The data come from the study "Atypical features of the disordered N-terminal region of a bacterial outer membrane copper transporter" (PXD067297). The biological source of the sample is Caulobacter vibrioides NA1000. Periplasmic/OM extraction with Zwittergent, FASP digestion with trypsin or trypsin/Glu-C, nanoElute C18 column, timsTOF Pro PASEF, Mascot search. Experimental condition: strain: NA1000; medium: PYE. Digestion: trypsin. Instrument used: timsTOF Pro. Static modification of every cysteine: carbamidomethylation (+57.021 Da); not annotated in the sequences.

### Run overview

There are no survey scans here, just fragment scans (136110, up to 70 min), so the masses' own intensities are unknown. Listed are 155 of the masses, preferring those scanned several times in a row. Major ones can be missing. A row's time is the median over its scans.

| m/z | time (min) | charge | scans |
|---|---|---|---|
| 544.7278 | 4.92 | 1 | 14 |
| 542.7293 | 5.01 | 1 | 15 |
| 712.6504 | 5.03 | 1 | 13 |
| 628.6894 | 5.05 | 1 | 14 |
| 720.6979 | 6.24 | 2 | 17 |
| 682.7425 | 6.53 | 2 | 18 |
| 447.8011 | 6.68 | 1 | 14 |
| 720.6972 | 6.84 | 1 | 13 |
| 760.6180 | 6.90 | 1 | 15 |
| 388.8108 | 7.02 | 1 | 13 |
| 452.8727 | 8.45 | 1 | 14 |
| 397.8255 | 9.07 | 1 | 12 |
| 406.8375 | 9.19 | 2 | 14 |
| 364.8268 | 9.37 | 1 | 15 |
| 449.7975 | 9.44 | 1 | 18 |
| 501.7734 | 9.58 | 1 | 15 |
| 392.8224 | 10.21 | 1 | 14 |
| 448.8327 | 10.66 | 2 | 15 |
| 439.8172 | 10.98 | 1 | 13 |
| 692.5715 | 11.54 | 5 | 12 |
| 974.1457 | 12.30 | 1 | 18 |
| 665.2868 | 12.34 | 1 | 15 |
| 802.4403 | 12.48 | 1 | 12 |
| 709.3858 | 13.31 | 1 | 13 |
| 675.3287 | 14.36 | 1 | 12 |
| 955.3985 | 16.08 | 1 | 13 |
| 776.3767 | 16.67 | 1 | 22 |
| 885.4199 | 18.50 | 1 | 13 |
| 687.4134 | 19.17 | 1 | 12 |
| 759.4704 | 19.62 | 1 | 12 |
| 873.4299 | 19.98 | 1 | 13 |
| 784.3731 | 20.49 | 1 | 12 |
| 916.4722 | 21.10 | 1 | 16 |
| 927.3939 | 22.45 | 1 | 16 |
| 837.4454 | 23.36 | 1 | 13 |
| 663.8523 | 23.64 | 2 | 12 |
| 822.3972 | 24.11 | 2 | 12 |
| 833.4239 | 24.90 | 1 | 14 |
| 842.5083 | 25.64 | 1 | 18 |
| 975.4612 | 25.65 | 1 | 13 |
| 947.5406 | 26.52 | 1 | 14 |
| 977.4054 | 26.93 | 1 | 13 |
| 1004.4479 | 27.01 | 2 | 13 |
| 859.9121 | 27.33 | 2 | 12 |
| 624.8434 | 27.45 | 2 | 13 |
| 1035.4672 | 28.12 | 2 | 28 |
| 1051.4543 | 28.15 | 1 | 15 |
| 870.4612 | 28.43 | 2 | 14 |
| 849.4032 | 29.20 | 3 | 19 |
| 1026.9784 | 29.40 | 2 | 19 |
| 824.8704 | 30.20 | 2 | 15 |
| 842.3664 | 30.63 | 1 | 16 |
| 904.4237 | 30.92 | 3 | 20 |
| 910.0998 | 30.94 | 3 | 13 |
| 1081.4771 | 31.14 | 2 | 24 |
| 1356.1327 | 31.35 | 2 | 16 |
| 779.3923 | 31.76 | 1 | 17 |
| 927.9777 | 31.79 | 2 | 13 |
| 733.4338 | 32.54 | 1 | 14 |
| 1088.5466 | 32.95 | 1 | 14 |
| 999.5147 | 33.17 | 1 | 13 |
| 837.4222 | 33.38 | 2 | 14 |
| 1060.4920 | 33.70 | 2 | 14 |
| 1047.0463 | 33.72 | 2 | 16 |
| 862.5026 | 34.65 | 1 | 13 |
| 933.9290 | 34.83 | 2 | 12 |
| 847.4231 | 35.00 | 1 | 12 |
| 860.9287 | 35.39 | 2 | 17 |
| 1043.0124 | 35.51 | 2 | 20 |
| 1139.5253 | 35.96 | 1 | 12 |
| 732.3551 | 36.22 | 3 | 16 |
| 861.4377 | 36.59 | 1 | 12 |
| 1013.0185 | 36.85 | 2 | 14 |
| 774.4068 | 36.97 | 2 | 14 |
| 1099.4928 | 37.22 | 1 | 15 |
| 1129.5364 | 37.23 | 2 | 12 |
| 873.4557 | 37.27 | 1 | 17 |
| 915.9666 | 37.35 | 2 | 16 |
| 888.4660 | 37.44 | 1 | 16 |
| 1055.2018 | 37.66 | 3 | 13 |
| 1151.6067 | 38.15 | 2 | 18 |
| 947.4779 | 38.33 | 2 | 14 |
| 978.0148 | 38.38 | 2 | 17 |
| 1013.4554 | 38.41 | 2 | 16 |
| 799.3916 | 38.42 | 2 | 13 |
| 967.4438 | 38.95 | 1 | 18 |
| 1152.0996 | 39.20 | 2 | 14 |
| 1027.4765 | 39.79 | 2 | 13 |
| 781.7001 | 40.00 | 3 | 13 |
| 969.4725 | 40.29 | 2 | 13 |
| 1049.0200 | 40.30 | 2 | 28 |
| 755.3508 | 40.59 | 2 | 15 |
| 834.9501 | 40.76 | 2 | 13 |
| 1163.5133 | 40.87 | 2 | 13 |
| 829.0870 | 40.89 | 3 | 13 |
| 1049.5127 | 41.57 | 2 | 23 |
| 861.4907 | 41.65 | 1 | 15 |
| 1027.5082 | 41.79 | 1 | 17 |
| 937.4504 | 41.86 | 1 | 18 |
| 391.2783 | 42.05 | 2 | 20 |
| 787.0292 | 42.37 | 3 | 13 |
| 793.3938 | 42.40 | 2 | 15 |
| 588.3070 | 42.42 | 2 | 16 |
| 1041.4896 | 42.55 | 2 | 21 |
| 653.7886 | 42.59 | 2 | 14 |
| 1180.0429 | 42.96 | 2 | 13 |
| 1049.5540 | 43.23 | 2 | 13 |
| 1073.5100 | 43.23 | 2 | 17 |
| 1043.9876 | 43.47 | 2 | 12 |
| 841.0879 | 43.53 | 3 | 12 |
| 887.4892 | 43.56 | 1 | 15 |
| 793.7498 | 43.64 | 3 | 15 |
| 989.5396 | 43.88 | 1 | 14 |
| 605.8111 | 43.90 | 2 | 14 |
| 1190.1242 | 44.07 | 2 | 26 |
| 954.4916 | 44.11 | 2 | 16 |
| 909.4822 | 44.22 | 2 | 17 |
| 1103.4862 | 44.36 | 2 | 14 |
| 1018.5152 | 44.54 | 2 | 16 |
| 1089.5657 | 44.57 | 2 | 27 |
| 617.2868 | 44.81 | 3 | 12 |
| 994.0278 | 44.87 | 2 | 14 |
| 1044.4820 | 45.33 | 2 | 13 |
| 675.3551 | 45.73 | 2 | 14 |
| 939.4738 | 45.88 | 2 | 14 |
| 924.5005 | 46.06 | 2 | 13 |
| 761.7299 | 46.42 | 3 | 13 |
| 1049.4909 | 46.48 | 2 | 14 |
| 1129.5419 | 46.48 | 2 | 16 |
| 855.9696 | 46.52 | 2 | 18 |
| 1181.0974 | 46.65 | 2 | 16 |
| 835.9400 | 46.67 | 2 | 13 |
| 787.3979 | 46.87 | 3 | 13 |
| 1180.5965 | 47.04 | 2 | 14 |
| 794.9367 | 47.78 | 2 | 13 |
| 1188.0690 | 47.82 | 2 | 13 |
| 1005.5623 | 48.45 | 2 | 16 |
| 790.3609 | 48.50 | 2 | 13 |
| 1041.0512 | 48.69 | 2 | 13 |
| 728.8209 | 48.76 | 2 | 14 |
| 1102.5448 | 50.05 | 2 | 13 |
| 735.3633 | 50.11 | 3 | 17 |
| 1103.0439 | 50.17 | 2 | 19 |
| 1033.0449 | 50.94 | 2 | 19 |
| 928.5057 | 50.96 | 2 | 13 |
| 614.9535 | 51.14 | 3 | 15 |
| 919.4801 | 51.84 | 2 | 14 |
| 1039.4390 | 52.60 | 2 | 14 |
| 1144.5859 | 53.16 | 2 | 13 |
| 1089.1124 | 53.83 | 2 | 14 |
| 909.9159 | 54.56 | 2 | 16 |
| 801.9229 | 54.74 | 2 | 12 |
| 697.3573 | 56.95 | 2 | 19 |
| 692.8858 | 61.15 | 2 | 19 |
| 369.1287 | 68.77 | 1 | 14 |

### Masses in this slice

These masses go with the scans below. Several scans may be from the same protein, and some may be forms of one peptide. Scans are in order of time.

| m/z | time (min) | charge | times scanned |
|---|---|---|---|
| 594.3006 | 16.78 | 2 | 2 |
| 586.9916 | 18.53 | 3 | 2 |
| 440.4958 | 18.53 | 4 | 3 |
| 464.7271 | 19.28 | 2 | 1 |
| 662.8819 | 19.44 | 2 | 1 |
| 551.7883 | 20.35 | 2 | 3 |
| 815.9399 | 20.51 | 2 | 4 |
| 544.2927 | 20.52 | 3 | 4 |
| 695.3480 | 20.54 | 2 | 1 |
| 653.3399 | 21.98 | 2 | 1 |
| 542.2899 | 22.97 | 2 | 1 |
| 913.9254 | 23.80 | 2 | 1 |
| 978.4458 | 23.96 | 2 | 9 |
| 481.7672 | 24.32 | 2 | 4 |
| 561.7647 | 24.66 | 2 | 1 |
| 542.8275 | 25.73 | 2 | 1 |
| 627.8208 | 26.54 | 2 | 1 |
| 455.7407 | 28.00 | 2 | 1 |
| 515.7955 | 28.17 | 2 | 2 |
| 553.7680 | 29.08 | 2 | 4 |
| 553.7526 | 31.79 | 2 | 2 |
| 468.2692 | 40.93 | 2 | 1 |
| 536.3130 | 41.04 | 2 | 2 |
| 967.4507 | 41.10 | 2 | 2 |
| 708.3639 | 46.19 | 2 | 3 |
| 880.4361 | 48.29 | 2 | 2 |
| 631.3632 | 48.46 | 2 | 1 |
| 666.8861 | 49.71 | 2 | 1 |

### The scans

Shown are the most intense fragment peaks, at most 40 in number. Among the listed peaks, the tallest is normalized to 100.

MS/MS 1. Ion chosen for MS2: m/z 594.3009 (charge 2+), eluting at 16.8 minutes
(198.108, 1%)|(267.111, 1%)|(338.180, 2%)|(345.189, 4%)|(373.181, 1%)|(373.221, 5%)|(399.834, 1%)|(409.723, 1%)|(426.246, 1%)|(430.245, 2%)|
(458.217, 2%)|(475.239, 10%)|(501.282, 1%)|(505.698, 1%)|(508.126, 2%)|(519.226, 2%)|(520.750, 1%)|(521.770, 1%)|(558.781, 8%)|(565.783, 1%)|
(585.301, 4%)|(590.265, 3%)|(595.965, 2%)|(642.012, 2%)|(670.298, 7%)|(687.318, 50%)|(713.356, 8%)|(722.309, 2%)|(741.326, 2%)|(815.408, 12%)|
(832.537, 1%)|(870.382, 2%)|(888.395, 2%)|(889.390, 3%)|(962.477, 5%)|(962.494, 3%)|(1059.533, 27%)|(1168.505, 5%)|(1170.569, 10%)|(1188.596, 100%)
First choice: AGPFKPDHYR (almost certain, 99%)
Ion assignments: 338.180 is y2+ | 345.189 is a4+ | 373.181 is b4+ | 373.221 is int(PFK) | 430.245 is int(GPFK) | 458.217 is y3-NH3+ | 475.239 is y3+ | 501.282 is b5+ | 558.781 is y9++ | 585.301 is int(PFKPD) | 590.265 is y4+ | 670.298 is y5-NH3+ | 687.318 is y5+ | 713.356 is b7+ | 815.408 is y6+ | 962.477 is y7+ | 1059.533 is y8+

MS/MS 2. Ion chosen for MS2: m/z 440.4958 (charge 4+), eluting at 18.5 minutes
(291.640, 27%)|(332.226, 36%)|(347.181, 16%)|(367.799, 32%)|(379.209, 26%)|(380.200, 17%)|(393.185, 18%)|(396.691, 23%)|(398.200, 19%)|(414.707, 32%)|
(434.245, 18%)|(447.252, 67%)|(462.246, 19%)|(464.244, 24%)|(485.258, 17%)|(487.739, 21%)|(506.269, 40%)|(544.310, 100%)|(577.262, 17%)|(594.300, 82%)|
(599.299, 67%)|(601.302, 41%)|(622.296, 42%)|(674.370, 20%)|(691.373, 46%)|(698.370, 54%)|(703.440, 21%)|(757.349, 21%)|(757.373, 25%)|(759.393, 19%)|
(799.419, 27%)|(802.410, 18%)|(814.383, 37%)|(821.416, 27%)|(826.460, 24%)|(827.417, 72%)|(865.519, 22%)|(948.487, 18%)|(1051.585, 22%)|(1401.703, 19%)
First choice: IKPQVHHVEFPDGKK (highly likely, 90%)
Ion assignments: 332.226 is y3+ | 380.200 is y13++++ | 398.200 is int(PDGK) | 447.252 is y4+ | 462.246 is int(PQVH) | 544.310 is y5+ | 599.299 is int(PQVHH) | 691.373 is y6+ | 698.370 is int(PQVHHV) | 759.393 is y13++ | 802.410 is y7-H2O+

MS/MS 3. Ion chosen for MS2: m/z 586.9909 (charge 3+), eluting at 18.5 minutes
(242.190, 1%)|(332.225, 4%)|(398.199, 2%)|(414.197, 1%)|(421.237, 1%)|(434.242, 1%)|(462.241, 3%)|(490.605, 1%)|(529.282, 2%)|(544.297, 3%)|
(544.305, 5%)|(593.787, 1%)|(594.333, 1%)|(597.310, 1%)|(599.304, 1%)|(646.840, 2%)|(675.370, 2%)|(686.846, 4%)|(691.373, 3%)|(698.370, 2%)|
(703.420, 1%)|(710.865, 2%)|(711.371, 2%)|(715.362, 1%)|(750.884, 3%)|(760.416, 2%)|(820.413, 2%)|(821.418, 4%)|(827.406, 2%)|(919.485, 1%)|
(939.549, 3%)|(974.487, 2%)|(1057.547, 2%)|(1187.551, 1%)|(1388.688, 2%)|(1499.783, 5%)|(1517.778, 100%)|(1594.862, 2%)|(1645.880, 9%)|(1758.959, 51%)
The same neutral mass as scan 2, in a different charge state and at about the same time. Recurring here: scan 2's y3+, y5+ and y6+.
First choice: IKPQVHHVEFPDGKK (almost certain, 99%)
Ion assignments: 332.225 is y3+ | 398.199 is int(PDGK) | 462.241 is int(PQVH) | 544.305 is y5+ | 597.310 is y10++ | 599.304 is int(PQVHH) | 646.840 is y11++ | 691.373 is y6+ | 698.370 is int(PQVHHV) | 703.420 is b6+ | 710.865 is y12++ | 711.371 is y12++ 13C | 750.884 is y13-NH3++ | 820.413 is y7+ | 919.485 is y8+ | 939.549 is b8+ | 1499.783 is y13-H2O+ | 1517.778 is y13+ | 1594.862 is b14-H2O+ | 1645.880 is y14+ | 1758.959 is precursor+

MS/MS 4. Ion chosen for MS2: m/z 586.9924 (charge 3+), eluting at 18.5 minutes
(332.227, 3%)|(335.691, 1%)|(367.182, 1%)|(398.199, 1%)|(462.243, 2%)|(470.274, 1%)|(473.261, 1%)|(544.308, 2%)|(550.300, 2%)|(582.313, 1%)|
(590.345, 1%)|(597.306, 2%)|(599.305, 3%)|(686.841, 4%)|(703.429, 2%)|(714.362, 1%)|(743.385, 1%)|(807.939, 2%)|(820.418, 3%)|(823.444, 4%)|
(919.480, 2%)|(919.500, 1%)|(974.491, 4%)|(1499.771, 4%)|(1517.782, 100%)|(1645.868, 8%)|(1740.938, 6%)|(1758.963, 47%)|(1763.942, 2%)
The same precursor as scan 3 and at about the same time. Recurring here: scan 3's b6+, y3+, y5+, y7+, y8+, y10++, y13+ and y14+.
First choice: IKPQVHHVEFPDGKK (almost certain, 99%)
Ion assignments: 332.227 is y3+ | 462.243 is int(PQVH) | 470.274 is b8++ | 473.261 is int(VHHV) | 544.308 is y5+ | 597.306 is y10++ | 599.305 is int(PQVHH) | 703.429 is b6+ | 714.362 is b12++ | 820.418 is y7+ | 823.444 is y14++ | 919.480 is y8+ | 1499.771 is y13-H2O+ | 1517.782 is y13+ | 1645.868 is y14+ | 1758.963 is precursor+

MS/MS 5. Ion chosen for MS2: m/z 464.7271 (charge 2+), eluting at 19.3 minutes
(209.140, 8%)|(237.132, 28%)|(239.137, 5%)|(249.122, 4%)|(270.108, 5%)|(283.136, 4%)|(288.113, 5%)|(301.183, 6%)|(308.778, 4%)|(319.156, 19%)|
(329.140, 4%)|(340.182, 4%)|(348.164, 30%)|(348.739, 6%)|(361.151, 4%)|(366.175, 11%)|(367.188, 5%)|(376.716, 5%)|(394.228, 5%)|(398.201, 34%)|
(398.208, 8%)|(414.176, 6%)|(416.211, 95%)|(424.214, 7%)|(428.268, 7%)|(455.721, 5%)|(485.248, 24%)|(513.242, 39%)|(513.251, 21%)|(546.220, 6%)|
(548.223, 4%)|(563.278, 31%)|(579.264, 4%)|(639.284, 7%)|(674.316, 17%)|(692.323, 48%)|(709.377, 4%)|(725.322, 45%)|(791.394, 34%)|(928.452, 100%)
First choice: HVEFPDGK (almost certain, 99%)
Ion assignments: 209.140 is a2+ | 237.132 is b2+ | 270.108 is int(PDG) | 319.156 is y3+ | 348.164 is b3-H2O+ | 366.175 is b3+ | 398.201 is y4-H2O+ | 416.211 is y4+ | 455.721 is precursor-H2O++ | 485.248 is a4+ | 513.242 is b4+ | 563.278 is y5+ | 674.316 is y6-H2O+ | 692.323 is y6+ | 725.322 is b6+ | 791.394 is y7+ | 928.452 is precursor+

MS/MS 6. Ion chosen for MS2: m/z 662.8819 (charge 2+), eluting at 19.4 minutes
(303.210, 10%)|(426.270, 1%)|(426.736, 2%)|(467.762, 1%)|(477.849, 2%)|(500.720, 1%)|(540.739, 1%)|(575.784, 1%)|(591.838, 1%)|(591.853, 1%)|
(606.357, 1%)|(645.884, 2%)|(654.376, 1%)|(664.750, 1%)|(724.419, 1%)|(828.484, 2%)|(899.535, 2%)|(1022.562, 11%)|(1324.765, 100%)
First choice: LIQRPDLADKR (about even, 60%) or another sequence or form (about even, 40%)
Ion assignments: 303.210 is y2+ | 606.357 is y10++ | 654.376 is precursor-NH3++ | 1022.562 is b9+ | 1324.765 is precursor+

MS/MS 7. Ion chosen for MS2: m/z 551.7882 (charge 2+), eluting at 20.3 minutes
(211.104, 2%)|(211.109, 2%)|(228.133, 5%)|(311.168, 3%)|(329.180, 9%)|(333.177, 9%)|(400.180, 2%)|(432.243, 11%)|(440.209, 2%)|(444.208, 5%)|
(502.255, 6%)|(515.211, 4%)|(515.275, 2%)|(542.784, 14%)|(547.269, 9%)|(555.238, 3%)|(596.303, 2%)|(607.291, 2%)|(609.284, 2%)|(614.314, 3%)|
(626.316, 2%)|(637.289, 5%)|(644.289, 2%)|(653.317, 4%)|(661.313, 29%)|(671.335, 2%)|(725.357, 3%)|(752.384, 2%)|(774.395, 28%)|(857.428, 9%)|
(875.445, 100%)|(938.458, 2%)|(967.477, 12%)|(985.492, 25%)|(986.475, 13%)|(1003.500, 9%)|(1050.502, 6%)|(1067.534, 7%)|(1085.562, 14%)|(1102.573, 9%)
First choice: VQTLNDVADK (almost certain, 99%)
Ion assignments: 211.109 is b2-NH3+ | 228.133 is b2+ | 311.168 is b3-H2O+ | 329.180 is b3+ | 333.177 is y3+ | 400.180 is int(NDVA) | 432.243 is y4+ | 444.208 is int(TLND) | 502.255 is y9++ | 542.784 is precursor-H2O++ | 547.269 is y5+ | 644.289 is y6-NH3+ | 653.317 is b6-H2O+ | 661.313 is y6+ | 671.335 is b6+ | 752.384 is b7-H2O+ | 774.395 is y7+ | 857.428 is y8-H2O+ | 875.445 is y8+ | 938.458 is b9-H2O+ | 985.492 is y9-H2O+ | 986.475 is y9-NH3+ | 1003.500 is y9+ | 1102.573 is precursor+

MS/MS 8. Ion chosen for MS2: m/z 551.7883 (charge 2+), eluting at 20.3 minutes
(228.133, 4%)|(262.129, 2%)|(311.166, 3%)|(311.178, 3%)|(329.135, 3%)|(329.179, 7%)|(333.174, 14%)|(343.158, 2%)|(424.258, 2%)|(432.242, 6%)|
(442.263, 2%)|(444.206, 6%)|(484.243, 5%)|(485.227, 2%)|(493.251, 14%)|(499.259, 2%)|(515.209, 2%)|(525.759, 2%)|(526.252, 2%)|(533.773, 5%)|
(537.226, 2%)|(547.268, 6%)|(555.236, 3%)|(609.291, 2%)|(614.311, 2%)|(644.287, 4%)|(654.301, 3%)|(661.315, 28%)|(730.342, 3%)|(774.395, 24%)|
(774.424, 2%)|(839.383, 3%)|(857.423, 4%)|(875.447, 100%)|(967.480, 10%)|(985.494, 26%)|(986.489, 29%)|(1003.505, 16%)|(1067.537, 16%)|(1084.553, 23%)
Same precursor as scan 7 and at about the same time. Recurring here: scan 7's b3+, y3+, y4+, y5+, y6+, y7+, y8+ and y9+.
First choice: VQTLNDVADK (almost certain, 99%)
Ion assignments: 228.133 is b2+ | 311.166 is b3-H2O+ | 329.179 is b3+ | 333.174 is y3+ | 343.158 is int(LND) | 424.258 is b4-H2O+ | 432.242 is y4+ | 442.263 is b4+ | 444.206 is int(TLND) | 493.251 is y9-H2O++ | 547.268 is y5+ | 644.287 is y6-NH3+ | 654.301 is b6-NH3+ | 661.315 is y6+ | 774.395 is y7+ | 857.423 is y8-H2O+ | 875.447 is y8+ | 985.494 is y9-H2O+ | 986.489 is y9-H2O+ 13C | 1003.505 is y9+

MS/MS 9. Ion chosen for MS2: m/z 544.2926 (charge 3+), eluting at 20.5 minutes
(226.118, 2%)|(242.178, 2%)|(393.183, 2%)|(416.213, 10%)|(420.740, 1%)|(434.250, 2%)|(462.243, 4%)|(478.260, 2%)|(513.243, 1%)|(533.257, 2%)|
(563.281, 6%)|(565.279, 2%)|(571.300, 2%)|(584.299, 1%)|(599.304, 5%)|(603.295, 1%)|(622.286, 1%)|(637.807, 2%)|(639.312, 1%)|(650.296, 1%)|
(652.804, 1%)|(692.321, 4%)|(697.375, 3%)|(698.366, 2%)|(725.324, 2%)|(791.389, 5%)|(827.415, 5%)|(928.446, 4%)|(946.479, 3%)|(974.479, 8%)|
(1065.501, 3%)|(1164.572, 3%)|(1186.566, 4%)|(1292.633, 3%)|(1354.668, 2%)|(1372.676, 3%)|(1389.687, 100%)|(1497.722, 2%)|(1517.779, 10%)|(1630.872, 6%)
Against scan 3, the neutral mass is about 128.09 Da lighter. Shifted by that mass, divided by the ion's charge: scan 3's y5+ to 416.213 (y4+ here), y6+ to 563.281 (y5+ here), y7+ to 692.321 (y6+ here), y8+ to 791.389 (y7+ here), y10++ to 533.257 (y9++ here).
First choice: IKPQVHHVEFPDGK (almost certain, 99%)
Ion assignments: 226.118 is int(PQ) | 416.213 is y4+ | 420.740 is b7++ | 462.243 is int(PQVH) | 513.243 is int(HVEF) | 533.257 is y9++ | 563.281 is y5+ | 599.304 is int(PQVHH) | 637.807 is y11-H2O++ | 692.321 is y6+ | 698.366 is int(PQVHHV) | 791.389 is y7+ | 928.446 is y8+ | 1065.501 is y9+ | 1164.572 is y10+ | 1292.633 is y11+ | 1389.687 is y12+ | 1517.779 is y13+

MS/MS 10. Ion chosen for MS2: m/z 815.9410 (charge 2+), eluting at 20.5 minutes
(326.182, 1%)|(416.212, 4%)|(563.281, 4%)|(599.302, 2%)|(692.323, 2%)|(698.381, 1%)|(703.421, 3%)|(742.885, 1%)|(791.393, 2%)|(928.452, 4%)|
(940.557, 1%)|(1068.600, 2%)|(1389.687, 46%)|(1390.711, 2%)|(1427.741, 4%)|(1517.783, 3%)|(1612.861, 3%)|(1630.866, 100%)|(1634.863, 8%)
The same neutral mass as scan 9, at another charge and at about the same time. The peaks in common include scan 9's y4+, y5+, y6+, y7+, y8+, y12+ and y13+.
First choice: IKPQVHHVEFPDGK (almost certain, 99%)
Ion assignments: 416.212 is y4+ | 563.281 is y5+ | 599.302 is int(PQVHH) | 692.323 is y6+ | 703.421 is b6+ | 742.885 is b13++ | 791.393 is y7+ | 928.452 is y8+ | 1068.600 is b9+ | 1389.687 is y12+ | 1427.741 is b12+ | 1517.783 is y13+ | 1630.866 is precursor+

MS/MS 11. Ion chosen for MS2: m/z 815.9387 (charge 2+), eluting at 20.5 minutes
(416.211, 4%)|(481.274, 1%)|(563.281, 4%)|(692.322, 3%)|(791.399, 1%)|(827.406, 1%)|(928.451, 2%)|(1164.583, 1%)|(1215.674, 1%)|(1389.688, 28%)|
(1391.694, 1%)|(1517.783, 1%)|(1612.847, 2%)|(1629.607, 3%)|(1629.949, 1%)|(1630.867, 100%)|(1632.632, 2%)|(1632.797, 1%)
Same precursor as scan 10 and at about the same time. The peaks in common include that scan's y4+, y5+, y6+, y7+, y8+, y12+ and y13+.
First choice: IKPQVHHVEFPDGK (almost certain, 99%)
Ion assignments: 416.211 is y4+ | 563.281 is y5+ | 692.322 is y6+ | 791.399 is y7+ | 928.451 is y8+ | 1164.583 is y10+ | 1215.674 is b10+ | 1389.688 is y12+ | 1517.783 is y13+ | 1630.867 is precursor+

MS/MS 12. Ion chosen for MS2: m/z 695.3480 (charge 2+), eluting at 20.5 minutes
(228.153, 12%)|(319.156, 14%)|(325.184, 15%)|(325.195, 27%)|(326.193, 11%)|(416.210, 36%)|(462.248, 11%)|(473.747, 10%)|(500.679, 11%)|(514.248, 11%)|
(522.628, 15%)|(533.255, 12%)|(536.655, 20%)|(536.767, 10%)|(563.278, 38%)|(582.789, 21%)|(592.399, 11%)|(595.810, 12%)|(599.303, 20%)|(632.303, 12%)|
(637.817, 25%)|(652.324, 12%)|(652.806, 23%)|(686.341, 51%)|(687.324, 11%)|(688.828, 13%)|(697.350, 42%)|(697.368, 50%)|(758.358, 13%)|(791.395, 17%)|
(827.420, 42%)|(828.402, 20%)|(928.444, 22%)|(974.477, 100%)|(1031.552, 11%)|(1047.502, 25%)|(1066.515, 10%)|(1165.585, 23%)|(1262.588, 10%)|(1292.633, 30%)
Against scan 9, this peptide measures about 241.17 Da lighter. Shared peaks include that scan's y4+, y5+, y7+, y8+, y9++ and y11+.
First choice: PQVHHVEFPDGK (almost certain, 99%)
Ion assignments: 319.156 is y3+ | 325.184 is b3+ | 416.210 is y4+ | 462.248 is b4+ | 533.255 is y9++ | 563.278 is y5+ | 582.789 is y10++ | 599.303 is b5+ | 637.817 is y11-H2O++ | 686.341 is precursor-H2O++ | 791.395 is y7+ | 928.444 is y8+ | 974.477 is b8+ | 1047.502 is y9-H2O+ | 1292.633 is y11+

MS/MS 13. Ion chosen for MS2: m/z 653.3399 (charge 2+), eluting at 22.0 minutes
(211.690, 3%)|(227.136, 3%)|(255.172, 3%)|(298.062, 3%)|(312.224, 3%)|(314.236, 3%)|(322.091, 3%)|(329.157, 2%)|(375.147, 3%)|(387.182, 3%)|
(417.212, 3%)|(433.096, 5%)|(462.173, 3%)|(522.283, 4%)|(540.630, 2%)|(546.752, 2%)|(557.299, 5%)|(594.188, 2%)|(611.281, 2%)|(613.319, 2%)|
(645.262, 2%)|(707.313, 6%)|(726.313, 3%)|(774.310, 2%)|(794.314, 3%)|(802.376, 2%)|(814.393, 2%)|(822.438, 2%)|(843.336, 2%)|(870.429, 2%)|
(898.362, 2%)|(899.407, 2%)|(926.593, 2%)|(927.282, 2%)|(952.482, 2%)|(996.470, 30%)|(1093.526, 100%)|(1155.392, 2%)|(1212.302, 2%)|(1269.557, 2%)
First choice: LVPPPADSAAPDR (highly likely, 90%)
Ion assignments: 802.376 is y8+ | 899.407 is y9+ | 996.470 is y10+ | 1093.526 is y11+

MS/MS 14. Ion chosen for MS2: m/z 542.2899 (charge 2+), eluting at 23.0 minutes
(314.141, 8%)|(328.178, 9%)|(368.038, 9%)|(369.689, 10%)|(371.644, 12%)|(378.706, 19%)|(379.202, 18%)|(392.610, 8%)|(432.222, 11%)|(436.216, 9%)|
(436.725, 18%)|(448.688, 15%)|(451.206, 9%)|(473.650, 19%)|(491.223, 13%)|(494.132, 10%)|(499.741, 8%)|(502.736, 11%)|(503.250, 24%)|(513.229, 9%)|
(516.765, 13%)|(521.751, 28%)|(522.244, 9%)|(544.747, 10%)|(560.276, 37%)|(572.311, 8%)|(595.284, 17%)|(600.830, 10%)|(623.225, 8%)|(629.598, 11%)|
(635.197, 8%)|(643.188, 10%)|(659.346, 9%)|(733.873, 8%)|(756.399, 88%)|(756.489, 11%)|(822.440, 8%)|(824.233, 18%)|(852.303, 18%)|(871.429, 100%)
First choice: IVDPVGAGAER (almost certain, 99%)
Ion assignments: 378.706 is y8++ | 432.222 is y4+ | 436.216 is y9++ | 503.250 is y5+ | 560.276 is y6+ | 659.346 is y7+ | 756.399 is y8+ | 871.429 is y9+

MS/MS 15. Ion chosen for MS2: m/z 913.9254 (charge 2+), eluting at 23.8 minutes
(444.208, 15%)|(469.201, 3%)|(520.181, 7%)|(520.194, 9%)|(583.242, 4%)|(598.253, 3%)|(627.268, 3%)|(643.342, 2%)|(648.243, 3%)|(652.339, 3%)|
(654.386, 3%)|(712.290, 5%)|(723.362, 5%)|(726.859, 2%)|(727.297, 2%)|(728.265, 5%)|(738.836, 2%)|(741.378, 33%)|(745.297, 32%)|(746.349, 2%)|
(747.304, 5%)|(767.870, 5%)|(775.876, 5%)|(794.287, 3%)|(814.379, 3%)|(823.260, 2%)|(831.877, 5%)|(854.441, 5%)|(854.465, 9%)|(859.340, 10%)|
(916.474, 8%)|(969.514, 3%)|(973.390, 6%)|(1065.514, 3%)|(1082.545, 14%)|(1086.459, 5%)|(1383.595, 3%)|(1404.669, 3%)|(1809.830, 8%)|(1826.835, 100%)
First choice: AEKDPSILNNPQNEEE (almost certain, 99%)
Ion assignments: 444.208 is b4+ | 469.201 is int(PQNE) | 520.194 is y4+ | 648.243 is y5+ | 723.362 is b7-H2O+ | 727.297 is y6-H2O+ | 728.265 is y6-NH3+ | 741.378 is b7+ | 745.297 is y6+ | 775.876 is b14++ | 831.877 is b15-NH3++ | 854.465 is b8+ | 859.340 is y7+ | 973.390 is y8+ | 1065.514 is b10-NH3+ | 1082.545 is b10+ | 1086.459 is y9+ | 1404.669 is b13-NH3+ | 1826.835 is precursor+

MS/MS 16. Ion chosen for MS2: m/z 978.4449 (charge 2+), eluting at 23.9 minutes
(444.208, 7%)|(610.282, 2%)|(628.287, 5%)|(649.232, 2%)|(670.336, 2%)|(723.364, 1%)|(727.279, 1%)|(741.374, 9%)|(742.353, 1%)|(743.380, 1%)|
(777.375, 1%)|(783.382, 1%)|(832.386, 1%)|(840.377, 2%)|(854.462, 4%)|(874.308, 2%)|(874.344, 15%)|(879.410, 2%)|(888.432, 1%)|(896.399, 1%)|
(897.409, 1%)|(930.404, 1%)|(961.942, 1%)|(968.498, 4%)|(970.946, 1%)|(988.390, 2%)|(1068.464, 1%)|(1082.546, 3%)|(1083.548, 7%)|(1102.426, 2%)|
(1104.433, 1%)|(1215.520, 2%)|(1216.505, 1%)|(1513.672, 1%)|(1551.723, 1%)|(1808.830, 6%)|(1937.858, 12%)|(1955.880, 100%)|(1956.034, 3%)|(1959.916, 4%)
Compared with scan 15, this peptide measures about 129.04 Da heavier. Recurring here: that scan's b4+, b7+, b8+ and b10+. Moved by the same mass: scan 15's y4+ to 649.232 (y5+ here), y6+ to 874.344 (y7+ here), y7+ to 988.390 (y8+ here), y8+ to 1102.426 (y9+ here), y9+ to 1215.520 (y10+ here).
First choice: AEKDPSILNNPQNEEEE (almost certain, 99%)
Ion assignments: 444.208 is b4+ | 610.282 is b6-H2O+ | 628.287 is b6+ | 649.232 is y5+ | 723.364 is b7-H2O+ | 741.374 is b7+ | 854.462 is b8+ | 874.344 is y7+ | 896.399 is b16-NH3++ | 968.498 is b9+ | 988.390 is y8+ | 1082.546 is b10+ | 1102.426 is y9+ | 1215.520 is y10+ | 1808.830 is b16+ | 1955.880 is precursor+

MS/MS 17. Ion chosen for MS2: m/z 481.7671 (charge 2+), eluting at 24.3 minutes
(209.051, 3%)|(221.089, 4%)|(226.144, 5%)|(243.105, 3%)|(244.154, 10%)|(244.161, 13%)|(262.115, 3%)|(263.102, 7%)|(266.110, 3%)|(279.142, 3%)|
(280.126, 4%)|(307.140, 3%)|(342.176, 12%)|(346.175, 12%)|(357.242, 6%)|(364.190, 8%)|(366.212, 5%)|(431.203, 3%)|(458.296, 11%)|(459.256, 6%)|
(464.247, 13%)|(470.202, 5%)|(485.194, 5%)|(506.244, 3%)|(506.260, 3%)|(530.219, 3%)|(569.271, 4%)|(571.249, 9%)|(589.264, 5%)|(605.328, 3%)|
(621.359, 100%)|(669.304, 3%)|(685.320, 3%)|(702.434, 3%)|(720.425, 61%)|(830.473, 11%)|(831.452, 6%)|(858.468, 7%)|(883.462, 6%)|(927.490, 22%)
First choice: NQVYTLPK (highly likely, 95%)
Ion assignments: 243.105 is b2+ | 244.161 is y2+ | 342.176 is b3+ | 458.296 is y4+ | 589.264 is b5-NH3+ | 621.359 is y5+ | 720.425 is y6+ | 830.473 is y7-H2O+ | 831.452 is y7-NH3+

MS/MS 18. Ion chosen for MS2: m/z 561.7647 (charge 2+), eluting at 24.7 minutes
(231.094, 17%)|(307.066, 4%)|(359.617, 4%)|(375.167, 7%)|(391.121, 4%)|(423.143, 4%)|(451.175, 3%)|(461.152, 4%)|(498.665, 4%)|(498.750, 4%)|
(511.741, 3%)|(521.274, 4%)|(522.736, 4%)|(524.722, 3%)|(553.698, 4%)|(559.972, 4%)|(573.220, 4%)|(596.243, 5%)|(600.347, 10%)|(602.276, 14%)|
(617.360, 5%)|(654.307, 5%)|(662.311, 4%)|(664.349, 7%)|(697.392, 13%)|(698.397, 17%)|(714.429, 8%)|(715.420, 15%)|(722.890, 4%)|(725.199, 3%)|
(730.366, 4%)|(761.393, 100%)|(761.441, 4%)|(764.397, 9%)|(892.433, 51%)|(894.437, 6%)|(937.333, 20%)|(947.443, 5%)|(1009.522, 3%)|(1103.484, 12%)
First choice: TEMPGLM[+15.9949]ATR (less likely, 30%) or another sequence or form (more likely than not, 70%)
Ion assignments: 231.094 is b2+ | 600.347 is y6-CH4SO+ | 664.349 is y6+ | 761.393 is y7+ | 892.433 is y8+

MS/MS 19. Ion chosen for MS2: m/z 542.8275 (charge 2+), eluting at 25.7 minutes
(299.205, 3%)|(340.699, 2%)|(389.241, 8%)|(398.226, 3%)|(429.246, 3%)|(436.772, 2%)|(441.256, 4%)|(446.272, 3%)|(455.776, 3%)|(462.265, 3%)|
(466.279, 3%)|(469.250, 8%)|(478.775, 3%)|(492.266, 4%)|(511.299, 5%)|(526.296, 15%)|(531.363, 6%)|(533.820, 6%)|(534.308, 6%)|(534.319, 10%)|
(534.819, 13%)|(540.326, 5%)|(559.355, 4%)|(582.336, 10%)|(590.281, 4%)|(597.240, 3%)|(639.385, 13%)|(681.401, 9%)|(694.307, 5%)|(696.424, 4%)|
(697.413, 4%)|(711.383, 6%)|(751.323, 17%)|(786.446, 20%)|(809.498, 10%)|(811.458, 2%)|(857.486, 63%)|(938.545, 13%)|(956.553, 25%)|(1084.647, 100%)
First choice: KVAFLHLEK (almost certain, 99%)
Ion assignments: 299.205 is b3+ | 389.241 is y3+ | 429.246 is y7++ | 446.272 is b4+ | 478.775 is y8++ | 511.299 is int(FLHL) | 526.296 is y4+ | 531.363 is a5+ | 533.820 is precursor-H2O++ | 534.319 is precursor-NH3++ | 559.355 is b5+ | 639.385 is y5+ | 696.424 is b6+ | 786.446 is y6+ | 809.498 is b7+ | 857.486 is y7+ | 938.545 is b8+ | 956.553 is y8+ | 1084.647 is precursor+

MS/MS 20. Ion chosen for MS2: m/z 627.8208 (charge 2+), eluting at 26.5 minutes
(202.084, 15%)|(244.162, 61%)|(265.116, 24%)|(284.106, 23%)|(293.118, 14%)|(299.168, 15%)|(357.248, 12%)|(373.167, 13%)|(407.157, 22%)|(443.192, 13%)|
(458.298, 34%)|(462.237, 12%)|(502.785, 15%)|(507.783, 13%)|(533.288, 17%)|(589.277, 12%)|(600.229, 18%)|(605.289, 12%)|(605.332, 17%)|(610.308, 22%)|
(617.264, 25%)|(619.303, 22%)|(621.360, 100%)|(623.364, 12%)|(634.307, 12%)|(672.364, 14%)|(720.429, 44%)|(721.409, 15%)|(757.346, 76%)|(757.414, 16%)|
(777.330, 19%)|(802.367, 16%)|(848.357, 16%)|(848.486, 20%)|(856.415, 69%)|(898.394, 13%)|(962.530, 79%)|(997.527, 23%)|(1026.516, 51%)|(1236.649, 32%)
Compared with scan 17, the neutral mass is about 292.11 Da heavier. Recurring here: that scan's y2+, y4+, y5+ and y6+.
First choice: YENQVYTLPK (almost certain, 99%)
Ion assignments: 244.162 is y2+ | 265.116 is a2+ | 293.118 is b2+ | 357.248 is y3+ | 407.157 is b3+ | 458.298 is y4+ | 619.303 is precursor-NH3++ | 621.360 is y5+ | 720.429 is y6+ | 848.486 is y7+ | 898.394 is b7+ | 962.530 is y8+

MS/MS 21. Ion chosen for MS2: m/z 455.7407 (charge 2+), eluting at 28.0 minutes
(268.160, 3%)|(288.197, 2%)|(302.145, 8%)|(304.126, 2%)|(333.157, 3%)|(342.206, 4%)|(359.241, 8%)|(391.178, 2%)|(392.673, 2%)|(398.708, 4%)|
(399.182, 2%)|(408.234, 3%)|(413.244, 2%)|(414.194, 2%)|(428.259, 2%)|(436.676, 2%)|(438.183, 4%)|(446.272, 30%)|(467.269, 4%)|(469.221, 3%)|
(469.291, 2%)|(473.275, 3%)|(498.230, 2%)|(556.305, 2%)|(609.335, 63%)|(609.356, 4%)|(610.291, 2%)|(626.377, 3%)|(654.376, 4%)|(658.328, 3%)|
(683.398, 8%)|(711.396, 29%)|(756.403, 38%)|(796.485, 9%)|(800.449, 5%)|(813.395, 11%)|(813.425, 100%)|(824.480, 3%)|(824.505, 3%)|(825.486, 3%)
First choice: PGFYSAIR (almost certain, 99%)
Ion assignments: 359.241 is y3+ | 428.259 is y4-H2O+ | 446.272 is y4+ | 609.335 is y5+ | 756.403 is y6+ | 813.425 is y7+

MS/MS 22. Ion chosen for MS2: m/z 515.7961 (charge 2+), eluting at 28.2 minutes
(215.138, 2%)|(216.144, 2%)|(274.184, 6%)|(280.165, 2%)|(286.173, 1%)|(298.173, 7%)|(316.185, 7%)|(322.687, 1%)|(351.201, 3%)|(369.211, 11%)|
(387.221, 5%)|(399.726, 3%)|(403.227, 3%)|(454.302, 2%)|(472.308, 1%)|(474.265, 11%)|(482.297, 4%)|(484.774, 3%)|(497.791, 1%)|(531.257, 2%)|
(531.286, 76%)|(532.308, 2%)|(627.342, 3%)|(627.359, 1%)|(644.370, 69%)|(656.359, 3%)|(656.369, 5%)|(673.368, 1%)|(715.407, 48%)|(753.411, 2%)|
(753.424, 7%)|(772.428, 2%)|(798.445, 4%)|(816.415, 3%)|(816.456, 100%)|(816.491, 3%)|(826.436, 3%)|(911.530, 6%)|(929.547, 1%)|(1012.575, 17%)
First choice: TLTALGAEVR (almost certain, 99%)
Ion assignments: 215.138 is b2+ | 274.184 is y2+ | 286.173 is int(LTA) | 298.173 is b3-H2O+ | 316.185 is b3+ | 322.687 is y6++ | 369.211 is b4-H2O+ | 387.221 is b4+ | 399.726 is y8-H2O++ | 403.227 is y3+ | 474.265 is y4+ | 482.297 is b5-H2O+ | 531.286 is y5+ | 627.342 is y6-NH3+ | 644.370 is y6+ | 715.407 is y7+ | 798.445 is y8-H2O+ | 816.456 is y8+ | 911.530 is y9-H2O+ | 929.547 is y9+

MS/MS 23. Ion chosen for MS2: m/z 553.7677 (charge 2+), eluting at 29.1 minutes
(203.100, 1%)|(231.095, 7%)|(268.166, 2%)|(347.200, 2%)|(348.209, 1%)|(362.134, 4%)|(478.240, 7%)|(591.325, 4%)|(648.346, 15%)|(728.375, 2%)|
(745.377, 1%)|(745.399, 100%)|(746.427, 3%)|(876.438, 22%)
First choice: TEMPGLMATR (almost certain, 99%)
Ion assignments: 203.100 is a2+ | 231.095 is b2+ | 347.200 is y3+ | 362.134 is b3+ | 478.240 is y4+ | 591.325 is y5+ | 648.346 is y6+ | 728.375 is y7-NH3+ | 745.399 is y7+ | 876.438 is y8+

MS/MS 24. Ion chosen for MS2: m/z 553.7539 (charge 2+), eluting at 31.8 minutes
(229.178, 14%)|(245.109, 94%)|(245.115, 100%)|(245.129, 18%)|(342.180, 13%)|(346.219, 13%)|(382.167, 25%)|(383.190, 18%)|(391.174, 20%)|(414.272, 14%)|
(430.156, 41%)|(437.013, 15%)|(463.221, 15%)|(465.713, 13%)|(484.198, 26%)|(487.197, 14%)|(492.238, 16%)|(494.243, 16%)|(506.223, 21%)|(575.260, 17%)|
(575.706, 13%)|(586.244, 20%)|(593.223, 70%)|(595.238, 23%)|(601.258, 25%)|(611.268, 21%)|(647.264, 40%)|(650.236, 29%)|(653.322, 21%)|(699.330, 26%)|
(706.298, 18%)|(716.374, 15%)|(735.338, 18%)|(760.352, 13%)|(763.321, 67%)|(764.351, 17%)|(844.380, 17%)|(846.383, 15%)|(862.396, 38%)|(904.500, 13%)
First choice: DQADYIGVPE (almost certain, 99%)
Ion assignments: 245.115 is y2+ | 383.190 is y4-H2O+ | 430.156 is b4+ | 463.221 is int(ADYI) | 593.223 is b5+ | 706.298 is b6+ | 763.321 is b7+ | 844.380 is b8-H2O+ | 862.396 is b8+

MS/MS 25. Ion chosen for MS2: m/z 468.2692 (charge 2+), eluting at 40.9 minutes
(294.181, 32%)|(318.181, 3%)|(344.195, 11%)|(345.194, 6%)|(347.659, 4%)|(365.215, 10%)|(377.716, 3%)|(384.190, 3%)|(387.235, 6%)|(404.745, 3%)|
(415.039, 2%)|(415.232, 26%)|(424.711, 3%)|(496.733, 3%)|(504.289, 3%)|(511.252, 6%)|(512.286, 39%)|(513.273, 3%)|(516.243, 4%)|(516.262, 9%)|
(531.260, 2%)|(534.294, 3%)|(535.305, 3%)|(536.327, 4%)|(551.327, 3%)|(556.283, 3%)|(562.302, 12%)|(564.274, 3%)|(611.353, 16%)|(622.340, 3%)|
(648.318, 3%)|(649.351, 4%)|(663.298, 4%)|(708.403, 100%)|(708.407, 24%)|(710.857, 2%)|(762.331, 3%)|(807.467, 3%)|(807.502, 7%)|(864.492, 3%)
First choice: AGVPVFAFK (almost certain, 99%)
Ion assignments: 294.181 is y2+ | 318.181 is int(VFA) | 344.195 is int(PVF) | 365.215 is y3+ | 415.232 is int(PVFA) | 512.286 is y4+ | 562.302 is int(PVFAF) | 611.353 is y5+ | 708.407 is y6+ | 807.467 is y7+ | 864.492 is y8+

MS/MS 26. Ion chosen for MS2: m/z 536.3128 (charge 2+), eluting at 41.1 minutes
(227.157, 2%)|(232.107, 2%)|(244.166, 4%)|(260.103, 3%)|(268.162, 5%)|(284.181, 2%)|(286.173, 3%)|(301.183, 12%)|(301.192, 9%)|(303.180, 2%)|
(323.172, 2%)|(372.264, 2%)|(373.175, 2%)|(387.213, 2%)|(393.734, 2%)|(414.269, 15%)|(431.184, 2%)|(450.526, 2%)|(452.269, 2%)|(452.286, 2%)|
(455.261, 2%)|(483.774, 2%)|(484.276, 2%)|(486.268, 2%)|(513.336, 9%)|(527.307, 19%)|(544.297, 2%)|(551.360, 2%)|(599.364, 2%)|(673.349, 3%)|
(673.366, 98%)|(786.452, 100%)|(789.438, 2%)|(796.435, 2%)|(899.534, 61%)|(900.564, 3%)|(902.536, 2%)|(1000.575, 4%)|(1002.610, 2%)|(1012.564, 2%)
First choice: ATLLCVLGPK (almost certain, 99%)
Ion assignments: 244.166 is y2+ | 260.103 is int(CV) | 268.162 is b3-H2O+ | 286.173 is b3+ | 301.183 is y3+ | 393.734 is y7++ | 414.269 is y4+ | 486.268 is int(LLCV) | 513.336 is y5+ | 527.307 is precursor-H2O++ | 673.366 is y6+ | 786.452 is y7+ | 899.534 is y8+ | 1000.575 is y9+

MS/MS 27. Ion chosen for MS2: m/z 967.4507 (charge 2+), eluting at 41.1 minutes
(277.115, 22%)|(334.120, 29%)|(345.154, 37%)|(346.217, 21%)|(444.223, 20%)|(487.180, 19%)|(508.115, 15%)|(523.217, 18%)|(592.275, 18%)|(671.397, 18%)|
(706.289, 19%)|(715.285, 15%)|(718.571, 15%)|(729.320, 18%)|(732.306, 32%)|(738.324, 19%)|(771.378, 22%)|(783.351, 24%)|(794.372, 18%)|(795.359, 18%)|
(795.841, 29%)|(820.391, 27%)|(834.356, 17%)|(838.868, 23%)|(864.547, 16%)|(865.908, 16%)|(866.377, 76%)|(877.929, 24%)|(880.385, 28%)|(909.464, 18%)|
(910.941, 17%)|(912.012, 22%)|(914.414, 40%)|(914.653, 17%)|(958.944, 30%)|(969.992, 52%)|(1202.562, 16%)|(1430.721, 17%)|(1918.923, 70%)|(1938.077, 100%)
First choice: WASCNIFSTQDHAAAAIA (about even, 55%) or another sequence or form (about even, 45%)
Ion assignments: 345.154 is b3+ | 487.180 is b4-H2O+ | 715.285 is b6-NH3+ | 732.306 is b6+ | 795.359 is b14++ | 838.868 is y16++ | 865.908 is y17-NH3++ | 866.377 is b16++ | 914.414 is b17-NH3++ | 958.944 is precursor-NH3++ | 1202.562 is y12+

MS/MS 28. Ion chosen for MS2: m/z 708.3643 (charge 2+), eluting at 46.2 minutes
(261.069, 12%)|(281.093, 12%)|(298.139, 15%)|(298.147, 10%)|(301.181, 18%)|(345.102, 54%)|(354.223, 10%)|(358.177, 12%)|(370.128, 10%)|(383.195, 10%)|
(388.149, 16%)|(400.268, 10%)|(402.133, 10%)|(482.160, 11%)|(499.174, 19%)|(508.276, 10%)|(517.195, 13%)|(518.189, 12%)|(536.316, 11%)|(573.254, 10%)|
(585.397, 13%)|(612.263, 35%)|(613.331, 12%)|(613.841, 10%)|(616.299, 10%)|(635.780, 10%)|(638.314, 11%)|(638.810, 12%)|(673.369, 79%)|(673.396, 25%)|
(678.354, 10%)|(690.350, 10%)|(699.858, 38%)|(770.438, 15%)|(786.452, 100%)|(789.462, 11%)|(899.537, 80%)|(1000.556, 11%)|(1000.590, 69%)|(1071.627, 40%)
Compared with scan 26, the neutral mass is about 344.10 Da heavier. The peaks in common include scan 26's y3+, y6+, y7+, y8+ and y9+.
First choice: DGGDATLLCVLGPK (highly likely, 90%)
Ion assignments: 301.181 is y3+ | 345.102 is b4+ | 499.174 is b6-H2O+ | 517.195 is b6+ | 536.316 is y10++ | 612.263 is b7-H2O+ | 613.331 is y12-H2O++ | 673.369 is y6+ | 699.858 is precursor-NH3++ | 786.452 is y7+ | 899.537 is y8+ | 1000.590 is y9+ | 1071.627 is y10+

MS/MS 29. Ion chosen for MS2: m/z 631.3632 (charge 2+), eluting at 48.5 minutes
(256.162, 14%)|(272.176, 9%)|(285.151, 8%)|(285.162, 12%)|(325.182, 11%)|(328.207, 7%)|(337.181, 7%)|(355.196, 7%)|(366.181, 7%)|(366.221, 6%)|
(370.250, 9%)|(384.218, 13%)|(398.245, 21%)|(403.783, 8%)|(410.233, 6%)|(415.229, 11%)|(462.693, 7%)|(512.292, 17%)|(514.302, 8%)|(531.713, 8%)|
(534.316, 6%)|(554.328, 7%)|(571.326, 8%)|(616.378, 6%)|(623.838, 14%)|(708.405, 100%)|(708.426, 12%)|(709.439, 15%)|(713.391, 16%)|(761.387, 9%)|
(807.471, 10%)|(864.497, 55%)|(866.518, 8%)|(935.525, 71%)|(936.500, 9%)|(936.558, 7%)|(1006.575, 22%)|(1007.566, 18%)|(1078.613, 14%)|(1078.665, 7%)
Against scan 25, this peptide measures about 326.19 Da heavier. Recurring here: that scan's y4+, y6+, y7+ and y8+.
First choice: AIAAAGVPVFAFK (almost certain, 99%)
Ion assignments: 256.162 is b3+ | 366.181 is int(FAF) | 398.245 is b5+ | 512.292 is y4+ | 554.328 is b7+ | 708.405 is y6+ | 807.471 is y7+ | 864.497 is y8+ | 935.525 is y9+ | 1006.575 is y10+

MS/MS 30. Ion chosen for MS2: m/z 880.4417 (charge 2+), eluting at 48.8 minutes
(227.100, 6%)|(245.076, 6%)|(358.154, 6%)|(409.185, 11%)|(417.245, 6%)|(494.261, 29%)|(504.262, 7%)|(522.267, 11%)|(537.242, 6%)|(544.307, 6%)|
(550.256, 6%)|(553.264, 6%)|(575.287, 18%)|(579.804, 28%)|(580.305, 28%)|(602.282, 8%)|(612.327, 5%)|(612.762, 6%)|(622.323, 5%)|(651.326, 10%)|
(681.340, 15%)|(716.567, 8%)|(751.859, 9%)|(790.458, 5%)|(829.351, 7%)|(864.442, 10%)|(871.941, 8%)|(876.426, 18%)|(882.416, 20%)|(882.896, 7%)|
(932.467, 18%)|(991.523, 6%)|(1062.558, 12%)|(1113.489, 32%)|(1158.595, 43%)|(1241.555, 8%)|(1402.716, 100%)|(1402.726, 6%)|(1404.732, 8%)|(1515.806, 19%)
First choice: DELPFPAIN[+0.9840]VNDSVTK (less likely, 20%) or DELPFPAINVN[+0.9840]DSVTK (less likely, 15%) or another sequence or form (more likely than not, 65%)
Ion assignments for the first candidate: 245.076 is b2+ | 522.267 is y10-H2O++ | 579.804 is y11++ | 580.305 is y11++ 13C | 602.282 is b5+ | 1158.595 is y11+ | 1402.726 is y13+ | 1515.806 is y14+

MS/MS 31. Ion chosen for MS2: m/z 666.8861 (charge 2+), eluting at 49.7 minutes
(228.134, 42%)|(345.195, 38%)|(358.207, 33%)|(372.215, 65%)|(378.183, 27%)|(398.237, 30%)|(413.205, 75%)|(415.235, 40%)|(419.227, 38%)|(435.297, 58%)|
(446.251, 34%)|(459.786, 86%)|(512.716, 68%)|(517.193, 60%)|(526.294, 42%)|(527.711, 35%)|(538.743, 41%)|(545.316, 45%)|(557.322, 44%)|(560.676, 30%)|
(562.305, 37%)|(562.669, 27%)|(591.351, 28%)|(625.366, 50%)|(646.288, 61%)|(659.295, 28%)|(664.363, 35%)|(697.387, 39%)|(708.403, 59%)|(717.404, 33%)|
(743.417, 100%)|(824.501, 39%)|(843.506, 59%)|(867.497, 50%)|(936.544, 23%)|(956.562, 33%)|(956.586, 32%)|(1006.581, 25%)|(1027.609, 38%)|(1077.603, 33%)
Relative to scan 29, this peptide measures about 71.05 Da heavier. Shared peaks include scan 29's y6+. Shifted by that mass: scan 29's b7+ to 625.366 (b8+ here), y10+ to 1077.603 (y11+ here).
First choice: AAIAAAGVPVFAFK (highly likely, 85%) or another sequence or form (less likely, 15%)
Ion assignments: 398.237 is b5+ | 526.294 is b7+ | 625.366 is b8+ | 708.403 is y6+ | 1077.603 is y11+

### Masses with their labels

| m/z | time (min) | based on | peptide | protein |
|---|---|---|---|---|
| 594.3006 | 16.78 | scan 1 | AGPFKPDHYR | ahcY |
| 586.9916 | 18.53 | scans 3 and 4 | IKPQVHHVEFPDGKK | ahcY |
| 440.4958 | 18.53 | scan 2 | IKPQVHHVEFPDGKK | ahcY |
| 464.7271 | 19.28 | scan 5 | HVEFPDGK | ahcY |
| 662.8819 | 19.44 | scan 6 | LIQRPDLADKR (uncertain) | HEAT repeat domain-containing protein (A0A0H3CB19), if the peptide is right |
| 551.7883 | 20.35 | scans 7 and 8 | VQTLNDVADK | ahcY |
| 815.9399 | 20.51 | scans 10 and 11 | IKPQVHHVEFPDGK | ahcY |
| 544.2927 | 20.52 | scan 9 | IKPQVHHVEFPDGK | ahcY |
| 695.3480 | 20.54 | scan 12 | PQVHHVEFPDGK | ahcY |
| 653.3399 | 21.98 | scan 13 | LVPPPADSAAPDR | 2-hydroxychromene-2-carboxylate isomerase (A0A0H3C6V0) |
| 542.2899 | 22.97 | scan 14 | IVDPVGAGAER | 2-hydroxychromene-2-carboxylate isomerase (A0A0H3C6V0) |
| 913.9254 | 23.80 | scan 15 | AEKDPSILNNPQNEEE | ahcY |
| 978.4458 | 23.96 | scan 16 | AEKDPSILNNPQNEEEE | ahcY |
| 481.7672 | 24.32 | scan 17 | NQVYTLPK | ahcY |
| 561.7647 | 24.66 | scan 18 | TEMPGLM[+15.9949]ATR (only a guess) | ahcY, if the peptide is right |
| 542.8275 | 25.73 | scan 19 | KVAFLHLEK | ahcY |
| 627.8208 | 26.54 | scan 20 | YENQVYTLPK | ahcY |
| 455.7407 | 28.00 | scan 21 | PGFYSAIR | ahcY |
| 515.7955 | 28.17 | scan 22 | TLTALGAEVR | ahcY |
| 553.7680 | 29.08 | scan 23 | TEMPGLMATR | ahcY |
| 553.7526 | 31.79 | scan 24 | DQADYIGVPE | ahcY |
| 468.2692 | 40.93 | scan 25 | AGVPVFAFK | ahcY |
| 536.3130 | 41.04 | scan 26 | ATLLCVLGPK | ahcY |
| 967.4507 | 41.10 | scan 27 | WASCNIFSTQDHAAAAIA (uncertain) | ahcY, if the peptide is right |
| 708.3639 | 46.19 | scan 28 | DGGDATLLCVLGPK | ahcY |
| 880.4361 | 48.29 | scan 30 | DELPFPAIN[+0.9840]VNDSVTK (only a guess) | ahcY, if the peptide is right |
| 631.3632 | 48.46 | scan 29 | AIAAAGVPVFAFK | ahcY |
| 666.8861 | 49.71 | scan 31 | AAIAAAGVPVFAFK | ahcY |

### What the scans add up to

- Scans 1, 2, 3, 4, 5, 7, 8, 9, 10, 11, 12, 15, 16, 17, 19, 20, 21, 22, 23, 24, 25, 26, 28, 29 and 31: 20 peptides of Adenosylhomocysteinase (ahcY, Q9ABH0). These scans cover residues 24-33, 63-72, 87-100, 129-159, 173-180, 292-301, 352-366, 410-419, 424-432 and 443-462 of its 463 residues. Scans 18, 27 and 30 may belong here too.
- Scans 13 and 14: 2 peptides of 2-hydroxychromene-2-carboxylate isomerase (CCNA_01229, A0A0H3C6V0). These scans cover residues 81-93 and 322-332 of its 450 residues.